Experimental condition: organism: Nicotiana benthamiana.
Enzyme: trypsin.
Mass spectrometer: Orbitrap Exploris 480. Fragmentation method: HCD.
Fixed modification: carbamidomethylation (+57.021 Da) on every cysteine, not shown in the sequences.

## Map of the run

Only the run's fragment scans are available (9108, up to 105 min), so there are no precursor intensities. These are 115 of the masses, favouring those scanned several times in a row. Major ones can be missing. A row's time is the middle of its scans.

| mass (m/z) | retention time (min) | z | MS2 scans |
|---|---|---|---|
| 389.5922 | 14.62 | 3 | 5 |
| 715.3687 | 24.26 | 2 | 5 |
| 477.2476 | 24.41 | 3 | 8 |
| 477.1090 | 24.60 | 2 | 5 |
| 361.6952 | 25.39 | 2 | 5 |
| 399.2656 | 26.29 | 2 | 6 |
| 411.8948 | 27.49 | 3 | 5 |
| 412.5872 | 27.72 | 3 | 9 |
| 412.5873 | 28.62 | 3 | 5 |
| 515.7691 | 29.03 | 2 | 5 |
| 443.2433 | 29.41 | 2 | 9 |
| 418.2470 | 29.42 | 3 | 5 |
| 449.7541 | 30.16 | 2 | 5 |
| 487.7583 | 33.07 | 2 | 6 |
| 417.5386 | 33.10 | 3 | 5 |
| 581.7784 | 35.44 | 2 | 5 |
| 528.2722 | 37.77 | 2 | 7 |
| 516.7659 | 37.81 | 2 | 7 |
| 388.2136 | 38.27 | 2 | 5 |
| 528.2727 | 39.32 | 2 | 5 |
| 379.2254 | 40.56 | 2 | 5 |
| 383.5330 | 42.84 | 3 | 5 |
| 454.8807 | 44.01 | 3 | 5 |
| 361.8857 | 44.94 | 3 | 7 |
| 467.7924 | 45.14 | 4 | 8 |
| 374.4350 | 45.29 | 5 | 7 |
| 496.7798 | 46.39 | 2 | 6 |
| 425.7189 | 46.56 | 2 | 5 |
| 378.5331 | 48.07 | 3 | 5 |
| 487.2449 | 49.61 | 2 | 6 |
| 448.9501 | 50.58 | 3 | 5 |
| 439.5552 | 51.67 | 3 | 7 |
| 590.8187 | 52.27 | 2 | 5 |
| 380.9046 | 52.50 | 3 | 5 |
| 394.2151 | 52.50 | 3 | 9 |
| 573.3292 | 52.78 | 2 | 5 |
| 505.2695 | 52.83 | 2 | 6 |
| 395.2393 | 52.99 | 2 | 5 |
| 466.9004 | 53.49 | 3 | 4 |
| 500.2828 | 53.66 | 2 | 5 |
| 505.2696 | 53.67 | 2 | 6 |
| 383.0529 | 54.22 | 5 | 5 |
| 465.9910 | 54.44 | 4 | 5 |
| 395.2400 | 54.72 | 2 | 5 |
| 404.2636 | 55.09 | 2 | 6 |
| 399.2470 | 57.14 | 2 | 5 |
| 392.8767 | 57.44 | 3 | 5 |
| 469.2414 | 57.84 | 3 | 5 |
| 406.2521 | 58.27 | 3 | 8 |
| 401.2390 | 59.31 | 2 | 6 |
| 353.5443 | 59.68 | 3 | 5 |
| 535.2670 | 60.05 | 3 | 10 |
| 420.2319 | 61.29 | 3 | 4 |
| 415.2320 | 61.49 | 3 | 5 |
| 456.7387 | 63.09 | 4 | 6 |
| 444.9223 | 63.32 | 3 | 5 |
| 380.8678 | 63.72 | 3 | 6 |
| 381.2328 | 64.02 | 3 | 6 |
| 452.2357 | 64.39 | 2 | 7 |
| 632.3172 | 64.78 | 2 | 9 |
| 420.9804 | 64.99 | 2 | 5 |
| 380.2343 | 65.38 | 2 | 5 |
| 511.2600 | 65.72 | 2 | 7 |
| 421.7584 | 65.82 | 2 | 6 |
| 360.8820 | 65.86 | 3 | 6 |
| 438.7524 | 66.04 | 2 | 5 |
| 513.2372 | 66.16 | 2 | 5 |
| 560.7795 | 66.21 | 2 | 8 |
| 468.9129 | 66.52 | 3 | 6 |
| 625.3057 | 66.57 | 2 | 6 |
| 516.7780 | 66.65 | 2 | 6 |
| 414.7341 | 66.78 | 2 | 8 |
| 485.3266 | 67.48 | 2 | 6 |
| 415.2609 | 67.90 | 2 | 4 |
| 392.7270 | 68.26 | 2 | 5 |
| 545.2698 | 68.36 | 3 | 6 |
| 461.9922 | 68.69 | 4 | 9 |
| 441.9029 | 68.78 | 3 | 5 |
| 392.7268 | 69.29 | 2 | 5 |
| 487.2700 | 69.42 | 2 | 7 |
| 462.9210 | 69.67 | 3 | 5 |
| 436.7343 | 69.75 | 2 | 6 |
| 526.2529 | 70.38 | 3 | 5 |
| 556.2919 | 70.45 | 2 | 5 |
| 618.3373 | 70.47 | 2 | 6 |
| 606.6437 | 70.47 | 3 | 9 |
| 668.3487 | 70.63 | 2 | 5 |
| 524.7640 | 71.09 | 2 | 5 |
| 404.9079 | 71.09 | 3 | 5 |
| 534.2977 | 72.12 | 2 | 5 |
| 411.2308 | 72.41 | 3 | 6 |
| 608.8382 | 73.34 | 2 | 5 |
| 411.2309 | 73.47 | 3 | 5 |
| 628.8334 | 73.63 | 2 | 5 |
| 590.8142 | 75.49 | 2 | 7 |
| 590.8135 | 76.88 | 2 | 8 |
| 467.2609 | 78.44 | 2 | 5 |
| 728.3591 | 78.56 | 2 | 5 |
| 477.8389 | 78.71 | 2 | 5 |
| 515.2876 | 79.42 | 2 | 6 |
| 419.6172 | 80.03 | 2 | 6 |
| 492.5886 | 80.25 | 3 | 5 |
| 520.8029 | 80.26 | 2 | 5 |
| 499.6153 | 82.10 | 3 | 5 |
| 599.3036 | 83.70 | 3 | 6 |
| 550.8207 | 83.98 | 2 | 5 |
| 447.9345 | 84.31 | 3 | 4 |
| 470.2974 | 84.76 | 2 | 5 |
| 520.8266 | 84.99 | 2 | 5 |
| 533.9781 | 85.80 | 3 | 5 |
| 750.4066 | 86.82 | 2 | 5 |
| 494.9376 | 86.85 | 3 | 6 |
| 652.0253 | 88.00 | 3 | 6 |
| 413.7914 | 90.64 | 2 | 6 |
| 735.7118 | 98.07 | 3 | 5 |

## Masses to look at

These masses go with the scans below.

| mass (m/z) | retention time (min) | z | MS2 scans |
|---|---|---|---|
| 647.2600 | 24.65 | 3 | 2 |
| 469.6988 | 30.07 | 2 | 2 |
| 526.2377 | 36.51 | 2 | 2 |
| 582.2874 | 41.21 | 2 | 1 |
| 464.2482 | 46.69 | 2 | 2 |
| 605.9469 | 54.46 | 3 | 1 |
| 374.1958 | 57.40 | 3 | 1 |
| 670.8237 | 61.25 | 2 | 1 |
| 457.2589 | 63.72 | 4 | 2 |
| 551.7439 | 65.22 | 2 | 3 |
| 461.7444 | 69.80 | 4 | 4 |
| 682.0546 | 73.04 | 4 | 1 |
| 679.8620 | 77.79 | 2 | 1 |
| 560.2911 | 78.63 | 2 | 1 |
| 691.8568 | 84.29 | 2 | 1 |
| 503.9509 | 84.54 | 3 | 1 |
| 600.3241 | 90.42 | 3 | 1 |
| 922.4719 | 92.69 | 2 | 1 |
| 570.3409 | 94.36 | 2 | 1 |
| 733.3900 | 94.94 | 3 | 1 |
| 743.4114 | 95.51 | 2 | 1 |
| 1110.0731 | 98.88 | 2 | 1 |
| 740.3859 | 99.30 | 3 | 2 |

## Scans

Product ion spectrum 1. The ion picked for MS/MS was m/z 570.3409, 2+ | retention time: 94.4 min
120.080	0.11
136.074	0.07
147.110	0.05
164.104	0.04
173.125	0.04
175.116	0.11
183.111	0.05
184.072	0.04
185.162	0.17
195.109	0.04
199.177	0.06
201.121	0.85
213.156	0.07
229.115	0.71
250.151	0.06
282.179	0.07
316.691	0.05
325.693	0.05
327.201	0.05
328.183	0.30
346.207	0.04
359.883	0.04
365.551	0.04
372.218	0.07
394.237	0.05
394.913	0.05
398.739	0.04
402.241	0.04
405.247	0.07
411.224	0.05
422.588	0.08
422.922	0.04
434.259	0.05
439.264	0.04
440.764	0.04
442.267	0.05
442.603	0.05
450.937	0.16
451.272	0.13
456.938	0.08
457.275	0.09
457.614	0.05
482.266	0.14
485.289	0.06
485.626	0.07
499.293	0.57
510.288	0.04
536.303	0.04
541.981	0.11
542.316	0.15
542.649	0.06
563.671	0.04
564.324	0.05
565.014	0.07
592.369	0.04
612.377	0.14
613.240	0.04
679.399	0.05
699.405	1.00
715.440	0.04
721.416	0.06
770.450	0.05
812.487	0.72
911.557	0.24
Peaks accounted for: {"y(1) +R": 175.116, "y(4) +GGL": 402.241, "y(5) +P": 499.293, "y(5)^2": 250.151, "y(6) +L": 612.377, "y(7) +S": 699.405, "y(8) +I": 812.487, "y(9) +V": 911.557, "b(2) +DI": 229.115, "b(3) +V": 328.183, "y(5)-NH3": 482.266, "b(5)-H2O": 510.288, "a(2)": 201.121, "int. IV-CO": 185.162, "int. IV": 213.156}
Interpretation: DIVISLPGGLR - confident

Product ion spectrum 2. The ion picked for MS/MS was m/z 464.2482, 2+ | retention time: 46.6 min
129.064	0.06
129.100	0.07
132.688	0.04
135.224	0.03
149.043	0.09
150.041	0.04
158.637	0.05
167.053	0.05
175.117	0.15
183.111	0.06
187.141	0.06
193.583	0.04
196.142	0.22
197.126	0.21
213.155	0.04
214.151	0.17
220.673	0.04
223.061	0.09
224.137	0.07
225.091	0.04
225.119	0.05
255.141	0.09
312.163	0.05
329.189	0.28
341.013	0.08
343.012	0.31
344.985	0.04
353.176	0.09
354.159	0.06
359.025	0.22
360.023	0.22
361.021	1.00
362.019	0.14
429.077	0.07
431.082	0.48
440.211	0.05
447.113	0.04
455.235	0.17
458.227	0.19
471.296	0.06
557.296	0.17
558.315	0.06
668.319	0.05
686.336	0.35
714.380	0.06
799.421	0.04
Peaks accounted for: {"y(1) +R": 175.117, "y(3) +GP": 329.189, "y(4) +E": 458.227, "y(5) +V": 557.296, "y(6) +E": 686.336, "y(7) +I": 799.421, "y(2)-NH3": 255.141, "y(3)-NH3": 312.163, "b(2)-H2O": 224.137, "b(2)-NH3": 225.119, "b(3)-H2O": 353.176, "b(3)-NH3": 354.159, "a(2)": 214.151, "precursor-H2O^2": 455.235}
Interpretation: QIEVEGPR - confident

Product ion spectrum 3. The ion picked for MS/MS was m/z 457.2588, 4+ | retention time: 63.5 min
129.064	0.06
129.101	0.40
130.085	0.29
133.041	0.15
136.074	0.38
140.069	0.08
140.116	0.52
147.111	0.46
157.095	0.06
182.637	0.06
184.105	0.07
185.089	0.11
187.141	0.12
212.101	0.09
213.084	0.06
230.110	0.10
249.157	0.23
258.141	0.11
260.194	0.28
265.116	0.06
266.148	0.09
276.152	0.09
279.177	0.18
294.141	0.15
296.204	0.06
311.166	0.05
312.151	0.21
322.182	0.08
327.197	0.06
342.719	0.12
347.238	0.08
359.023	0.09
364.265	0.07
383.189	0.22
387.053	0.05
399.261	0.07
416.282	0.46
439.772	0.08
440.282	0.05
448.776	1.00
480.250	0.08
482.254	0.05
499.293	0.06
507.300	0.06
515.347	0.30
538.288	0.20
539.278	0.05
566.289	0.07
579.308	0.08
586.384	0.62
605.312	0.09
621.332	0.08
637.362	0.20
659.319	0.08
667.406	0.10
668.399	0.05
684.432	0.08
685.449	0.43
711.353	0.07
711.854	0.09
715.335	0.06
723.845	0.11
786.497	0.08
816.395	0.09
Peaks accounted for: {"y(1) +K": 147.111, "y(2) +I": 260.194, "y(4) +GV": 416.282, "y(5) +V": 515.347, "y(6) +A": 586.384, "y(7) +V": 685.449, "y(8) +T": 786.497, "y(1)-H2O": 129.101, "y(1)-NH3": 130.085, "y(9)-H2O^2": 448.776, "int. VAVG": 327.197}
Interpretation: FAFRSM[Oxidation]RQTVAVGVIK - fairly confident

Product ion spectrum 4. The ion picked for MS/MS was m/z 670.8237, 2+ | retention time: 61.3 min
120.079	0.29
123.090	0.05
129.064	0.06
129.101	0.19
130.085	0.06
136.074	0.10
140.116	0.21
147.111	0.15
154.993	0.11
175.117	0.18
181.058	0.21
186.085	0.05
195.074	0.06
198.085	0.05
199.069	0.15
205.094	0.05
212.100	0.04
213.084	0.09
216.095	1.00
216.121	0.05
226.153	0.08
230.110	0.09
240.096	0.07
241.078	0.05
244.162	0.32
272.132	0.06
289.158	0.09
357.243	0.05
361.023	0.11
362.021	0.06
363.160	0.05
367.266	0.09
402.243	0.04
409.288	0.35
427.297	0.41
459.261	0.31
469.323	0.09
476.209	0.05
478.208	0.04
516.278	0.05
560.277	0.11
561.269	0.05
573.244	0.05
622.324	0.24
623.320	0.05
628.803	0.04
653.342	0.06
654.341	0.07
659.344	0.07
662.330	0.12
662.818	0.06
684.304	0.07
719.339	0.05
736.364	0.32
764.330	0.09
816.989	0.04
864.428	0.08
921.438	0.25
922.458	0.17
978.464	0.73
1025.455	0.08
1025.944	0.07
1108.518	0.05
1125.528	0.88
Peaks accounted for: {"y(1) +R": 175.117, "y(2) +N": 289.158, "y(3) +L": 402.243, "y(4) +G": 459.261, "y(5) +Y": 622.324, "y(6) +N": 736.364, "y(7) +Q": 864.428, "y(8) +G": 921.438, "y(9) +G": 978.464, "y(10) +F": 1125.528, "b(2) +SQ": 216.095, "b(3) +F": 363.160, "y(2)-NH3": 272.132, "y(6)-NH3": 719.339, "y(10)-NH3": 1108.518, "b(2)-H2O": 198.085, "b(2)-NH3": 199.069, "int. GQ": 186.085, "int. FG": 205.094, "imm F": 120.079, "imm Y": 136.074}
Interpretation: SQFGGQNYGLNR - confident

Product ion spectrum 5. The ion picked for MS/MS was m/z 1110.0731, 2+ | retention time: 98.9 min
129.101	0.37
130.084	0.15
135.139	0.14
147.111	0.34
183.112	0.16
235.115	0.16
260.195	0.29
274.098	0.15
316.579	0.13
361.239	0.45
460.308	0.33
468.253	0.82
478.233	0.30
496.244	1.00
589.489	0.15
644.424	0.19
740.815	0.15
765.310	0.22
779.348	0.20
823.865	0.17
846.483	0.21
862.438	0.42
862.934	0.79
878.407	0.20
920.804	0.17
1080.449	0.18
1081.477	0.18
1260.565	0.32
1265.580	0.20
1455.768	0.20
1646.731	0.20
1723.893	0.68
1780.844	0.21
Peaks accounted for: {"y(1) +K": 147.111, "y(2) +L": 260.195, "y(3) +T": 361.239, "y(4) +V": 460.308, "y(6) +AI": 644.424, "y(8) +SD": 846.483, "y(15)": 1723.893, "y(15)^2": 862.438, "b(5)": 496.244, "b(11)": 1260.565, "b(15)": 1646.731, "b(15)^2": 823.865, "y(1)-H2O": 129.101, "y(1)-NH3": 130.084, "b(5)-H2O": 478.233, "b(14)-H2O^2": 779.348, "a(5)": 468.253, "int. HP": 235.115, "int. SDA": 274.098, "y(15)^2 13C": 862.934}
Interpretation: TASVHPPYFEMISDAIVTLK - fairly confident

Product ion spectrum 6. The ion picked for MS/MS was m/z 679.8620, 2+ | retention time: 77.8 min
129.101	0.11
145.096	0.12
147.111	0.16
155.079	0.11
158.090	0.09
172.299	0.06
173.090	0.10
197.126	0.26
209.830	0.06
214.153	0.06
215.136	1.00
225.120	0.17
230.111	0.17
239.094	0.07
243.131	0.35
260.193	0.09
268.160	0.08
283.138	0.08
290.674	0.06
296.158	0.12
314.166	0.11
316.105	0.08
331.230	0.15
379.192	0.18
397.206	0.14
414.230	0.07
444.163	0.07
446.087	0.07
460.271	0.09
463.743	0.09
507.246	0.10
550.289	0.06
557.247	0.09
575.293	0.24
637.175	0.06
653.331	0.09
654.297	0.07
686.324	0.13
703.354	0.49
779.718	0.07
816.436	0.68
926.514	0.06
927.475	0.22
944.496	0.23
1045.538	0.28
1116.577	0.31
Peaks accounted for: {"y(1) +K": 147.111, "y(2) +L": 260.193, "y(3) +A": 331.230, "y(4) +E": 460.271, "y(5) +D": 575.293, "y(6) +Q": 703.354, "y(7) +I": 816.436, "y(8) +Q": 944.496, "y(9) +T": 1045.538, "y(10) +A": 1116.577, "b(2) +EL": 243.131, "b(3) +A": 314.166, "y(1)-H2O": 129.101, "y(6)-NH3": 686.324, "y(8)-NH3": 927.475, "y(8)-H2O^2": 463.743, "b(2)-H2O": 225.120, "b(3)-H2O": 296.158, "b(4)-H2O": 397.206, "a(2)": 215.136, "int. AT-CO": 145.096, "int. AT-H2O": 155.079, "int. AT": 173.090, "int. TQ": 230.111, "int. LATQ": 414.230, "int. QDEA": 444.163}
Interpretation: ELATQIQDEALK - fairly confident

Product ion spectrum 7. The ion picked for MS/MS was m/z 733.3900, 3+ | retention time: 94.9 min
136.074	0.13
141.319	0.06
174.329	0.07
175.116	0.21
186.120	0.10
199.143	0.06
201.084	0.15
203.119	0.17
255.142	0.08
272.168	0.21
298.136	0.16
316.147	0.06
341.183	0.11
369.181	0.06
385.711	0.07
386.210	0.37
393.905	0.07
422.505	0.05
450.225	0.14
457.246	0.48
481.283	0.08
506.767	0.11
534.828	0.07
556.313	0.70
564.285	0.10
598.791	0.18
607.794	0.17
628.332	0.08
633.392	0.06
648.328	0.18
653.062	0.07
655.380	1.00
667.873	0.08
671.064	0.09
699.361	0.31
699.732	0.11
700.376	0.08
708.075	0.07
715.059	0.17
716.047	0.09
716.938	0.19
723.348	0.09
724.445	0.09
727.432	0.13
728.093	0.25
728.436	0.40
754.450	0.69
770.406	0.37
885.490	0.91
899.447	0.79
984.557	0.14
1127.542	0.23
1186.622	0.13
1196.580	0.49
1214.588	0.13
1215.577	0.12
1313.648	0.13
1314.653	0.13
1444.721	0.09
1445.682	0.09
Peaks accounted for: {"y(1) +R": 175.116, "y(2) +P": 272.168, "y(3) +N": 386.210, "y(4) +A": 457.246, "y(5) +V": 556.313, "y(6) +V": 655.380, "y(7) +V": 754.450, "y(8) +M": 885.490, "y(9) +V": 984.557, "y(11) +DS": 1186.622, "b(6)": 628.332, "b(7) +A": 699.361, "b(8) +A": 770.406, "b(8)^2": 385.711, "b(9) +E": 899.447, "b(9)^2": 450.225, "b(10)^2 +L": 506.767, "b(11) +D": 1127.542, "b(11)^2": 564.285, "b(12) +S": 1214.588, "b(12)^2": 607.794, "b(13) +V": 1313.648, "y(2)-NH3": 255.142, "y(3)-NH3": 369.181, "b(7)-H2O^2": 341.183, "b(12)-H2O": 1196.580, "b(12)-H2O^2": 598.791, "b(13)-H2O^2": 648.328, "int. VV": 199.143, "int. AE": 201.084, "int. LDS-H2O": 298.136, "int. LDS": 316.147, "b(13) 13C": 1314.653}
Interpretation: RAGELTAAELDSVMVVVANPR - confident

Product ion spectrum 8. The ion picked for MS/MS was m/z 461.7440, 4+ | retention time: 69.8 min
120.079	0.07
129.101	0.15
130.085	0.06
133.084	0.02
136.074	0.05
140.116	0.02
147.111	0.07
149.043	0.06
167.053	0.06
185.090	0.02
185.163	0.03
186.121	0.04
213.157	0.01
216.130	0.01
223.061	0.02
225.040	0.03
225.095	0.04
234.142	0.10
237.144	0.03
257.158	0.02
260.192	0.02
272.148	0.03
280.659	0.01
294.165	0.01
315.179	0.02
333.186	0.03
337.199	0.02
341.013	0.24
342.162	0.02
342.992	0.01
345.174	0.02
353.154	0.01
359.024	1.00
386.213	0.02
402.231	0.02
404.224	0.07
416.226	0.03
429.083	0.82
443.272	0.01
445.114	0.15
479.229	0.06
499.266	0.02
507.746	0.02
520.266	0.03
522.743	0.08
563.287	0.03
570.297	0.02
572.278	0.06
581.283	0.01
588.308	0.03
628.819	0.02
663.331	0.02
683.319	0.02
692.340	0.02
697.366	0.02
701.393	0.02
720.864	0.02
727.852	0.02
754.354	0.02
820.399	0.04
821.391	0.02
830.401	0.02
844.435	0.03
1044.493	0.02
Peaks accounted for: {"y(1) +K": 147.111, "y(2) +S": 234.142, "y(6)": 692.340, "y(7) +Q": 820.399, "y(8)^2 +H": 479.229, "y(9) +S": 1044.493, "y(9)^2": 522.743, "y(10)^2 +V": 572.278, "y(11)^2 +L": 628.819, "y(13)^2 +PS": 720.864, "b(3) +AGK": 257.158, "b(4) +F": 404.224, "b(6) +PS": 588.308, "b(7) +L": 701.393, "y(1)-H2O": 129.101, "y(1)-NH3": 130.085, "y(2)-H2O": 216.130, "y(3)-H2O": 345.174, "y(12)-H2O^2": 663.331, "b(3)-H2O^2": 120.079, "b(4)-H2O": 386.213, "b(6)-H2O": 570.297, "int. GKF": 333.186, "int. SHQ": 353.154}
Interpretation: AGKFPSLVSHQESLESK - confident

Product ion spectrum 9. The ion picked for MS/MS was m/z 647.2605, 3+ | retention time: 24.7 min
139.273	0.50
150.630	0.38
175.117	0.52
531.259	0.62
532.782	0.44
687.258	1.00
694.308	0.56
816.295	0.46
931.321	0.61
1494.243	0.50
Peaks accounted for: {"y(1) +R": 175.117, "y(4) +NNQ": 531.259, "b(6)": 687.258, "b(8) +ED": 931.321}
Interpretation: NRADDDEDEGEYNNQR - fairly confident

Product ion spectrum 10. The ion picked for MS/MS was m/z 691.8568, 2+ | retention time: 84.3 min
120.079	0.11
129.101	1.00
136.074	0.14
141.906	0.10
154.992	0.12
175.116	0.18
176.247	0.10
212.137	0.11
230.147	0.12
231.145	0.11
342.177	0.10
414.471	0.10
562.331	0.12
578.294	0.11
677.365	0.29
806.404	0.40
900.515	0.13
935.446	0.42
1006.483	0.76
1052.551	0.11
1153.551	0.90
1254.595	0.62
Peaks accounted for: {"y(1) +R": 175.116, "y(5)": 578.294, "y(6) +V": 677.365, "y(7) +E": 806.404, "y(8) +E": 935.446, "y(9) +A": 1006.483, "y(10) +F": 1153.551, "y(11) +T": 1254.595, "b(2) +KT": 230.147, "b(2)-H2O": 212.137, "imm F": 120.079}
Interpretation: KTFAEEVNAAFR - confident

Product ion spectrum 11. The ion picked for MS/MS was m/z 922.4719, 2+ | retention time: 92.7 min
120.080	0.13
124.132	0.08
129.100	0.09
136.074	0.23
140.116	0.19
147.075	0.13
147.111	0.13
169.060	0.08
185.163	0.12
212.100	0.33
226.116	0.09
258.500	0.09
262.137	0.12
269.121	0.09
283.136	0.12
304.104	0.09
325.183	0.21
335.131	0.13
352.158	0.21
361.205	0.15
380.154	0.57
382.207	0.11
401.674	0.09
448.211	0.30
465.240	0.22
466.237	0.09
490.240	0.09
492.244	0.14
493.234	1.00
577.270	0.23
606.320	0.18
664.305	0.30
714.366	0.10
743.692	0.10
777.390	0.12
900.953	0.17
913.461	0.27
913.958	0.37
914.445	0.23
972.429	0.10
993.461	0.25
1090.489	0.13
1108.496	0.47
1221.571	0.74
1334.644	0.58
Peaks accounted for: {"y(1) +K": 147.111, "y(2) +D": 262.137, "y(3) +V": 361.205, "y(4) +E": 490.240, "y(6) +SS": 664.305, "y(7) +L": 777.390, "y(9) +DT": 993.461, "y(10) +D": 1108.496, "y(11) +L": 1221.571, "y(12) +L": 1334.644, "b(3) +QGP": 283.136, "y(1)-H2O": 129.100, "b(2)-NH3": 169.060, "b(4)-NH3": 380.154, "b(5)-NH3": 493.234, "b(6)-NH3": 606.320, "int. PN": 212.100, "int. GPN": 269.121, "int. PNI": 325.183}
Interpretation: QGPNILLDDTLSSEVDK - confident

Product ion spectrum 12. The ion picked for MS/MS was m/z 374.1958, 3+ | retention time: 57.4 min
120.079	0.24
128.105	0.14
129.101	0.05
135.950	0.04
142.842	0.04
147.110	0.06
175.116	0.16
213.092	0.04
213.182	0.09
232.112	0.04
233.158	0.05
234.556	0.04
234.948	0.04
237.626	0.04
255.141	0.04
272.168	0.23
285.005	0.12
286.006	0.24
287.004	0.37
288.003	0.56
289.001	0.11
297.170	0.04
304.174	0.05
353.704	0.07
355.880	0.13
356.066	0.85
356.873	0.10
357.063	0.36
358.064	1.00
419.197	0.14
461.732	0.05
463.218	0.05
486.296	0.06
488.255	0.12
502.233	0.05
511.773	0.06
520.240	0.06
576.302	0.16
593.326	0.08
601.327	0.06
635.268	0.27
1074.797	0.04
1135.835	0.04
Peaks accounted for: {"y(1) +R": 175.116, "y(2) +P": 272.168, "y(4) +LT": 486.296, "y(5) +D": 601.327, "b(2) +RF": 304.174, "b(3) +D": 419.197, "b(4) +T": 520.240, "b(5) +D": 635.268, "y(2)-NH3": 255.141, "b(4)-H2O": 502.233, "imm F": 120.079}
Interpretation: RFDTDLTPR - confident

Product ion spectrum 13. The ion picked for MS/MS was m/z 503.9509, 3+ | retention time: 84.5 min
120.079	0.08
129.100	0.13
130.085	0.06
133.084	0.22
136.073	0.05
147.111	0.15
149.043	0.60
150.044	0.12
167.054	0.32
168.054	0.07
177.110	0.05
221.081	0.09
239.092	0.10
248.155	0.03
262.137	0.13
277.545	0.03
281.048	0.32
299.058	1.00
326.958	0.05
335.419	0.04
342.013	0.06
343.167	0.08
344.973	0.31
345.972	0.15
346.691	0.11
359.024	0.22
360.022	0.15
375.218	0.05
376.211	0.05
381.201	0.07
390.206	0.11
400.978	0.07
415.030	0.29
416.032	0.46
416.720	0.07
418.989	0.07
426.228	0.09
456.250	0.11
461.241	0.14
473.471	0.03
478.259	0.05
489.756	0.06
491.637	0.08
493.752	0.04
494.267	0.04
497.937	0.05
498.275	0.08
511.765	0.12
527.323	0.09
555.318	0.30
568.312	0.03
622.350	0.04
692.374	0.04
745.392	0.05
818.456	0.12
Peaks accounted for: {"y(1) +K": 147.111, "y(2) +D": 262.137, "y(3) +L": 375.218, "y(8)": 818.456, "y(9)^2 +H": 478.259, "b(3) +RAD": 343.167, "b(4) +L": 456.250, "b(5) +V": 555.318, "b(6) +H": 692.374, "b(6)^2": 346.691, "b(7)^2 +S": 390.206, "b(9)^2 +AA": 461.241, "b(10)^2 +T": 511.765, "b(11)^2 +L": 568.312, "y(1)-H2O": 129.100, "y(1)-NH3": 130.085, "b(7)-H2O^2": 381.201, "b(8)-H2O^2": 416.720, "a(5)": 527.323, "precursor-H2O^3": 497.937, "precursor-NH3^3": 498.275}
Interpretation: RADLVHSAATLLDK - confident

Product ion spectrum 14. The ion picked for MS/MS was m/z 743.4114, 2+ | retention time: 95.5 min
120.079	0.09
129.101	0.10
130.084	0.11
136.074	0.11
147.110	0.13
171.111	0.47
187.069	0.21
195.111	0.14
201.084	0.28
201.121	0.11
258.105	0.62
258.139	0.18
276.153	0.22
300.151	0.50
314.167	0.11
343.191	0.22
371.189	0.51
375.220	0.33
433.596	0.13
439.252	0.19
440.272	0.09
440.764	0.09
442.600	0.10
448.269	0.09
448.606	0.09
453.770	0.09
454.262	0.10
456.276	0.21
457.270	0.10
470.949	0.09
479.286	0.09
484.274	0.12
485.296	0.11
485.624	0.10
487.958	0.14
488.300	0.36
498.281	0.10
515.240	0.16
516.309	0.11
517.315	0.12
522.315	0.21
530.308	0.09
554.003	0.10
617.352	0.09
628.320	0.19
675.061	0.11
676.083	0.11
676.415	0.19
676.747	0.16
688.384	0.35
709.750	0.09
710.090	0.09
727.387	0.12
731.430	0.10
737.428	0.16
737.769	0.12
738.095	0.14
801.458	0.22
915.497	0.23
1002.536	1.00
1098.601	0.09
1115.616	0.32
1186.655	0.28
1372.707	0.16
Peaks accounted for: {"y(1) +K": 147.110, "y(2) +E": 276.153, "y(3) +V": 375.220, "y(4) +I": 488.300, "y(5) +E": 617.352, "y(6) +A": 688.384, "y(7) +L": 801.458, "y(8) +N": 915.497, "y(9) +S": 1002.536, "y(10) +L": 1115.616, "y(11) +A": 1186.655, "y(13) +GE": 1372.707, "b(2) +LG": 171.111, "b(3) +E": 300.151, "b(4) +A": 371.189, "b(5) +L": 484.274, "y(1)-H2O": 129.101, "y(1)-NH3": 130.084, "y(2)-H2O": 258.139, "y(10)-NH3": 1098.601, "a(5)": 456.276, "int. GE": 187.069, "int. EA": 201.084, "int. LS": 201.121, "int. GEA": 258.105, "int. EAL": 314.167}
Interpretation: LGEALSNLAEIVEK - confident

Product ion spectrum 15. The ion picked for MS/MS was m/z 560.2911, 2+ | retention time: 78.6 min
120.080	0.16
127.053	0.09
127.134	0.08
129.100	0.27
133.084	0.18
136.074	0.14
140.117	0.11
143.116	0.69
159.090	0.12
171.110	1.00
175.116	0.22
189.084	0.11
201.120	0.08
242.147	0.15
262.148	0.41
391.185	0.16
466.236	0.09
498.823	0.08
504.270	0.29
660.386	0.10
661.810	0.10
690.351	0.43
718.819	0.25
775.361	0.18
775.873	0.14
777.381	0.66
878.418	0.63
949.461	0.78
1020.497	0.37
Peaks accounted for: {"y(1) +R": 175.116, "y(2) +S": 262.148, "y(3) +E": 391.185, "y(4) +L": 504.270, "y(5) +W": 690.351, "y(6) +S": 777.381, "y(7) +T": 878.418, "y(8) +A": 949.461, "y(9) +A": 1020.497, "b(2) +VA": 171.110, "b(3) +A": 242.147, "a(2)": 143.116, "int. TS": 189.084, "imm W": 159.090}
Interpretation: VAATSWLESR - confident

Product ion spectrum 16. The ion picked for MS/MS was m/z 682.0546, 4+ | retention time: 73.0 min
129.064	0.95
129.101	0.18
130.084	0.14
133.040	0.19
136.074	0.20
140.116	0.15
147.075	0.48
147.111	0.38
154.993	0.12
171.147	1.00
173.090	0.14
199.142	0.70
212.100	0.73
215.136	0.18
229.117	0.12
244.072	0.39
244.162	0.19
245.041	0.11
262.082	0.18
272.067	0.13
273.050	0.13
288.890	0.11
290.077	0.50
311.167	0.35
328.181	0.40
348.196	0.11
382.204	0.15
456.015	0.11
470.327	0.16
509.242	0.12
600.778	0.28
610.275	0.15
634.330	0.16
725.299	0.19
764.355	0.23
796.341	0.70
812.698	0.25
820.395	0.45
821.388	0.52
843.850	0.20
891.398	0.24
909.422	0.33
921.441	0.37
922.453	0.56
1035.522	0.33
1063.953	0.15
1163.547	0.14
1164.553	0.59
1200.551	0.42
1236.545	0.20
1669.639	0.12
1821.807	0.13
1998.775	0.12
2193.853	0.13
Peaks accounted for: {"y(1) +K": 147.111, "y(6)": 725.299, "y(7) +A": 796.341, "y(8) +I": 909.422, "y(11) +PGH": 1200.551, "y(11)^2": 600.778, "y(16)^2": 891.398, "y(22)^3": 812.698, "b(2) +EC": 290.077, "y(1)-H2O": 129.101, "y(1)-NH3": 130.084, "b(2)-H2O": 272.067, "a(2)": 262.082, "int. PNV": 311.167, "int. PNVA": 382.204, "imm C(cam)": 133.040}
Interpretation: ECPNVAICHNCGLPGHIASECTTK - fairly confident
Probable co-eluting peptide: VVELTGETASDLK (2+), giving b(2) 199.142, b(3) 328.181, y(6) 634.330, y(8) 820.395, y(9) 921.441

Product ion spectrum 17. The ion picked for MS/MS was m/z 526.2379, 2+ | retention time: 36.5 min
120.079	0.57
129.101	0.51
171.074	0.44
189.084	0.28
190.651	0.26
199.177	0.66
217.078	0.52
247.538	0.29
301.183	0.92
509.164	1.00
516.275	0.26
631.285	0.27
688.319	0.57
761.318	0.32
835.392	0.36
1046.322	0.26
Peaks accounted for: {"y(3) +PGK": 301.183, "y(6) +GAS": 516.275, "y(8) +GD": 688.319, "y(9) +F": 835.392, "b(2) +TD": 217.078, "y(1)-H2O": 129.101, "a(2)": 189.084, "imm F": 120.079}
Interpretation: TDFGDGASPGK - fairly confident

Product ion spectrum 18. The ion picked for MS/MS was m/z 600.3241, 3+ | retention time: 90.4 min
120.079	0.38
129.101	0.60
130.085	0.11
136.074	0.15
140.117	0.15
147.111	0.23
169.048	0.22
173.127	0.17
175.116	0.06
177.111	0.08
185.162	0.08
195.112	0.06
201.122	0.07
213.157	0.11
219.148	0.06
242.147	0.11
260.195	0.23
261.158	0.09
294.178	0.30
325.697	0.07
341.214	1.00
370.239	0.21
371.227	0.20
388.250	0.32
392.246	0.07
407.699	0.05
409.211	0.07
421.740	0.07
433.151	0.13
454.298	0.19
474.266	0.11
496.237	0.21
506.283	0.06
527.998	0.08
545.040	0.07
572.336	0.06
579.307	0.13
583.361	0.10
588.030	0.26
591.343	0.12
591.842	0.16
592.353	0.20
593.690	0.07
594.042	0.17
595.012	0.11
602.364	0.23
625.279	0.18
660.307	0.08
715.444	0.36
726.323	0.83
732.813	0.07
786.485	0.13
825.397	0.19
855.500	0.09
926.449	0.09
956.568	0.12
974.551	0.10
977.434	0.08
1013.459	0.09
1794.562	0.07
Peaks accounted for: {"y(1) +K": 147.111, "y(2) +F": 294.178, "y(3) +D": 409.211, "y(4) +S": 496.237, "y(5) +E": 625.279, "y(6) +T": 726.323, "y(7) +V": 825.397, "y(8) +T": 926.449, "y(9) +S": 1013.459, "b(6)": 602.364, "b(7) +L": 715.444, "b(8) +A": 786.485, "b(10) +ST": 974.551, "y(1)-H2O": 129.101, "y(1)-NH3": 130.085, "b(9)-H2O": 855.500, "b(10)-H2O": 956.568, "int. GLA": 242.147, "int. TESD": 433.151, "imm F": 120.079}
Interpretation: KIFVGGLASTVTESDFK - leaning; alternatively KLFVGGLASTVTESDFK - doubtful
The sequence fits with Ile and with Leu.

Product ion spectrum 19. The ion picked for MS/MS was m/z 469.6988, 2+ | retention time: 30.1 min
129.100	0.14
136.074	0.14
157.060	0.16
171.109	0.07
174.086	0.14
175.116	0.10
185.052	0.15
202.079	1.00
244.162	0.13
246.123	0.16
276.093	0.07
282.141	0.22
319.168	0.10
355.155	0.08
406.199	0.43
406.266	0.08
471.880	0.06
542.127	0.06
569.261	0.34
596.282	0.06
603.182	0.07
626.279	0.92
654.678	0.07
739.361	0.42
Peaks accounted for: none
Interpretation: no peptide assigned

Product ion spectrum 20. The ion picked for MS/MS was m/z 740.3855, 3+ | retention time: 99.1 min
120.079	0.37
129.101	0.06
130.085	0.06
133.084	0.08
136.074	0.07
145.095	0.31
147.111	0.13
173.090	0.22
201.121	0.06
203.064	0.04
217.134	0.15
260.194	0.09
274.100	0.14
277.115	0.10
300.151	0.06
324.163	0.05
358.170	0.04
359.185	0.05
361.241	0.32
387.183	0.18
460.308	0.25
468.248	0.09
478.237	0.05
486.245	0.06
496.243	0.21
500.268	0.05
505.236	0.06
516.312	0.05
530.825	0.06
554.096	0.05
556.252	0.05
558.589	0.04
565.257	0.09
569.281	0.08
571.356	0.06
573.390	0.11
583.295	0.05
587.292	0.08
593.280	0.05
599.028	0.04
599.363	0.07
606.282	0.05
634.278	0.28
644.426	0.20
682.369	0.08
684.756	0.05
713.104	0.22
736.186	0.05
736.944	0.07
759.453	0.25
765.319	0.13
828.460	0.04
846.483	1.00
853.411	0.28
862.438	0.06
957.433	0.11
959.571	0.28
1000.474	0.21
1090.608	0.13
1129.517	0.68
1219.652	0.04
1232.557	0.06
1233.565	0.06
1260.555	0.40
Same neutral mass as scan 5, in a different charge state and at about the same time. Shared peaks include scan 5's b(11), y(1), y(2), y(3), y(4), y(6), y(8) and y(15)^2.
Peaks accounted for: {"y(1) +K": 147.111, "y(2) +L": 260.194, "y(3) +T": 361.241, "y(4) +V": 460.308, "y(5) +I": 573.390, "y(6) +A": 644.426, "y(7) +D": 759.453, "y(8) +S": 846.483, "y(9) +I": 959.571, "y(10) +M": 1090.608, "y(11) +E": 1219.652, "y(15)^2": 862.438, "b(2) +TA": 173.090, "b(4) +SV": 359.185, "b(5) +H": 496.243, "b(8) +PPY": 853.411, "b(9) +F": 1000.474, "b(10) +E": 1129.517, "b(10)^2": 565.257, "b(11) +M": 1260.555, "y(1)-H2O": 129.101, "y(1)-NH3": 130.085, "b(5)-H2O": 478.237, "b(10)-H2O^2": 556.252, "a(2)": 145.095, "a(5)": 468.248, "a(11)": 1232.557, "int. IS": 201.121, "int. SD": 203.064, "int. SDA": 274.100, "int. FE": 277.115, "int. DAI": 300.151, "int. SVH": 324.163, "int. PPY": 358.170, "int. ISDA": 387.183, "int. PPYF": 505.236, "int. PPYFE": 634.278, "int. PPYFEM": 765.319, "imm F": 120.079, "imm Y": 136.074, "a(11) 13C": 1233.565}
Interpretation: TASVHPPYFEMISDAIVTLK - confident

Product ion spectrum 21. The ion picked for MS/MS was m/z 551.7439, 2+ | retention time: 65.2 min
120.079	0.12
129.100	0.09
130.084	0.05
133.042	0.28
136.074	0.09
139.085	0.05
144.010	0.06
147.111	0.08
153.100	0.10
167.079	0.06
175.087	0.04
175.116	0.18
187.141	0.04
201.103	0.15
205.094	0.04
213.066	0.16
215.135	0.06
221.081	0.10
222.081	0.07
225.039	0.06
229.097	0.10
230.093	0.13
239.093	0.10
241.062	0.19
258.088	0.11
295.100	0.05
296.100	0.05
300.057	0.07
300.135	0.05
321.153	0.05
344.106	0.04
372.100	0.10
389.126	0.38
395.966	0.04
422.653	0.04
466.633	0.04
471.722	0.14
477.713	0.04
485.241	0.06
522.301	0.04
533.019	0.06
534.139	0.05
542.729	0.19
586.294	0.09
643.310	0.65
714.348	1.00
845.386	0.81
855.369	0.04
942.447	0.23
Peaks accounted for: {"y(1) +R": 175.116, "y(3) +FY": 485.241, "y(4) +T": 586.294, "y(5) +G": 643.310, "y(6) +A": 714.348, "y(7) +M": 845.386, "y(8)^2 +P": 471.722, "b(2) +CP": 258.088, "b(3) +M": 389.126, "y(2)-NH3": 321.153, "a(1)": 133.042, "a(2)": 230.093, "precursor-H2O^2": 542.729, "int. PM-CO": 201.103, "int. PM": 229.097, "int. PMA": 300.135, "imm F": 120.079, "imm Y": 136.074}
Interpretation: CPMAGTFYR - confident

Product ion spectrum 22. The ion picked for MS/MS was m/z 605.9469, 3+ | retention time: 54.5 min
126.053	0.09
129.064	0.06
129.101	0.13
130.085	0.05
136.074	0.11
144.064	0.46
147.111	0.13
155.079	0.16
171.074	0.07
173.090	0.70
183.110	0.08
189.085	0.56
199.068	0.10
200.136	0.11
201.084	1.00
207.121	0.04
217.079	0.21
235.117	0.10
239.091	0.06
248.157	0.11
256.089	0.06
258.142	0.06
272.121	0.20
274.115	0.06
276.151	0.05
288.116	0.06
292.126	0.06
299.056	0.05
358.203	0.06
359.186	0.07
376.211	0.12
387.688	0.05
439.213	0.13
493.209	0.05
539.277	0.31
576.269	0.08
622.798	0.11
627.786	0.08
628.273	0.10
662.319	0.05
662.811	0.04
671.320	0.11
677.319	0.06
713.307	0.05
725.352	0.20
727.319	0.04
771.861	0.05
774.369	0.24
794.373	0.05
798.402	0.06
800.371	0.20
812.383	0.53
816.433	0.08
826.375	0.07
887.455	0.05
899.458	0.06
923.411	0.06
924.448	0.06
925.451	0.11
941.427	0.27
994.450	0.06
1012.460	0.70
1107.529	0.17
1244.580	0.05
Peaks accounted for: {"y(1) +K": 147.111, "y(2) +E": 276.151, "y(3) +Y": 439.213, "y(4) +H": 576.269, "y(5) +T": 677.319, "y(6) +P": 774.369, "y(6)^2": 387.688, "y(7) +L": 887.455, "y(9) +GY": 1107.529, "y(10) +H": 1244.580, "y(10)^2": 622.798, "y(11)^2 +P": 671.320, "y(13)^2 +SN": 771.861, "y(14)^2 +G": 800.371, "b(2) +DT": 217.079, "y(1)-H2O": 129.101, "y(1)-NH3": 130.085, "y(2)-H2O": 258.142, "y(11)-H2O^2": 662.319, "y(11)-NH3^2": 662.811, "b(2)-H2O": 199.068, "b(3)-H2O": 256.089, "a(2)": 189.085, "imm Y": 136.074}
Interpretation: DTGSNPHGYLPTHYEK - confident

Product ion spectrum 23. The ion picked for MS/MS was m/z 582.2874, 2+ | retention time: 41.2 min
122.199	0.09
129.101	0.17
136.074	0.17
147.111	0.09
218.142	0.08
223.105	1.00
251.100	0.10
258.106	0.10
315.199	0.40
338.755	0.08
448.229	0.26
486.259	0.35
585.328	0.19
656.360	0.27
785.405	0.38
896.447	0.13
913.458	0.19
Peaks accounted for: {"y(1) +K": 147.111, "y(3) +PA": 315.199, "y(5) +GN": 486.259, "y(6) +V": 585.328, "y(7) +A": 656.360, "y(8) +E": 785.405, "y(9) +Q": 913.458, "b(2) +SY": 251.100, "y(1)-H2O": 129.101, "y(9)-NH3": 896.447, "y(9)-H2O^2": 448.229, "a(2)": 223.105, "int. QE": 258.106, "imm Y": 136.074}
Interpretation: SYQEAVGNPAK - confident

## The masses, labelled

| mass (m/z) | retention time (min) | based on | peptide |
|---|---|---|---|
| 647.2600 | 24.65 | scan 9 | NRADDDEDEGEYNNQR |
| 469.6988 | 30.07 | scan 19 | unlabelled |
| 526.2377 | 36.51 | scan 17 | TDFGDGASPGK |
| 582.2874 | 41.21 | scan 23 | SYQEAVGNPAK |
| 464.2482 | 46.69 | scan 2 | QIEVEGPR |
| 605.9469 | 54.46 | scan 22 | DTGSNPHGYLPTHYEK |
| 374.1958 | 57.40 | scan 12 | RFDTDLTPR |
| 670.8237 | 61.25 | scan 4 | SQFGGQNYGLNR |
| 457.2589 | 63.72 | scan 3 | FAFRSM[Oxidation]RQTVAVGVIK |
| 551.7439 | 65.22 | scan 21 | CPMAGTFYR |
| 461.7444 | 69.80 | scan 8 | AGKFPSLVSHQESLESK |
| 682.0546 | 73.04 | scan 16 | ECPNVAICHNCGLPGHIASECTTK |
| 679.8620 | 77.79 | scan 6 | ELATQIQDEALK |
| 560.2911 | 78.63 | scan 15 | VAATSWLESR |
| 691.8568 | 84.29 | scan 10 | KTFAEEVNAAFR |
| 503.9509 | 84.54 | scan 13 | RADLVHSAATLLDK |
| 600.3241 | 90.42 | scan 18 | KIFVGGLASTVTESDFK (I or L uncertain) |
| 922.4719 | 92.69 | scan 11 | QGPNILLDDTLSSEVDK |
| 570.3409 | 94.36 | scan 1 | DIVISLPGGLR |
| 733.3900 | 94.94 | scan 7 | RAGELTAAELDSVMVVVANPR |
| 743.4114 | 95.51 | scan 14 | LGEALSNLAEIVEK |
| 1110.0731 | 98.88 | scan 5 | TASVHPPYFEMISDAIVTLK |
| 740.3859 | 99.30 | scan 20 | TASVHPPYFEMISDAIVTLK |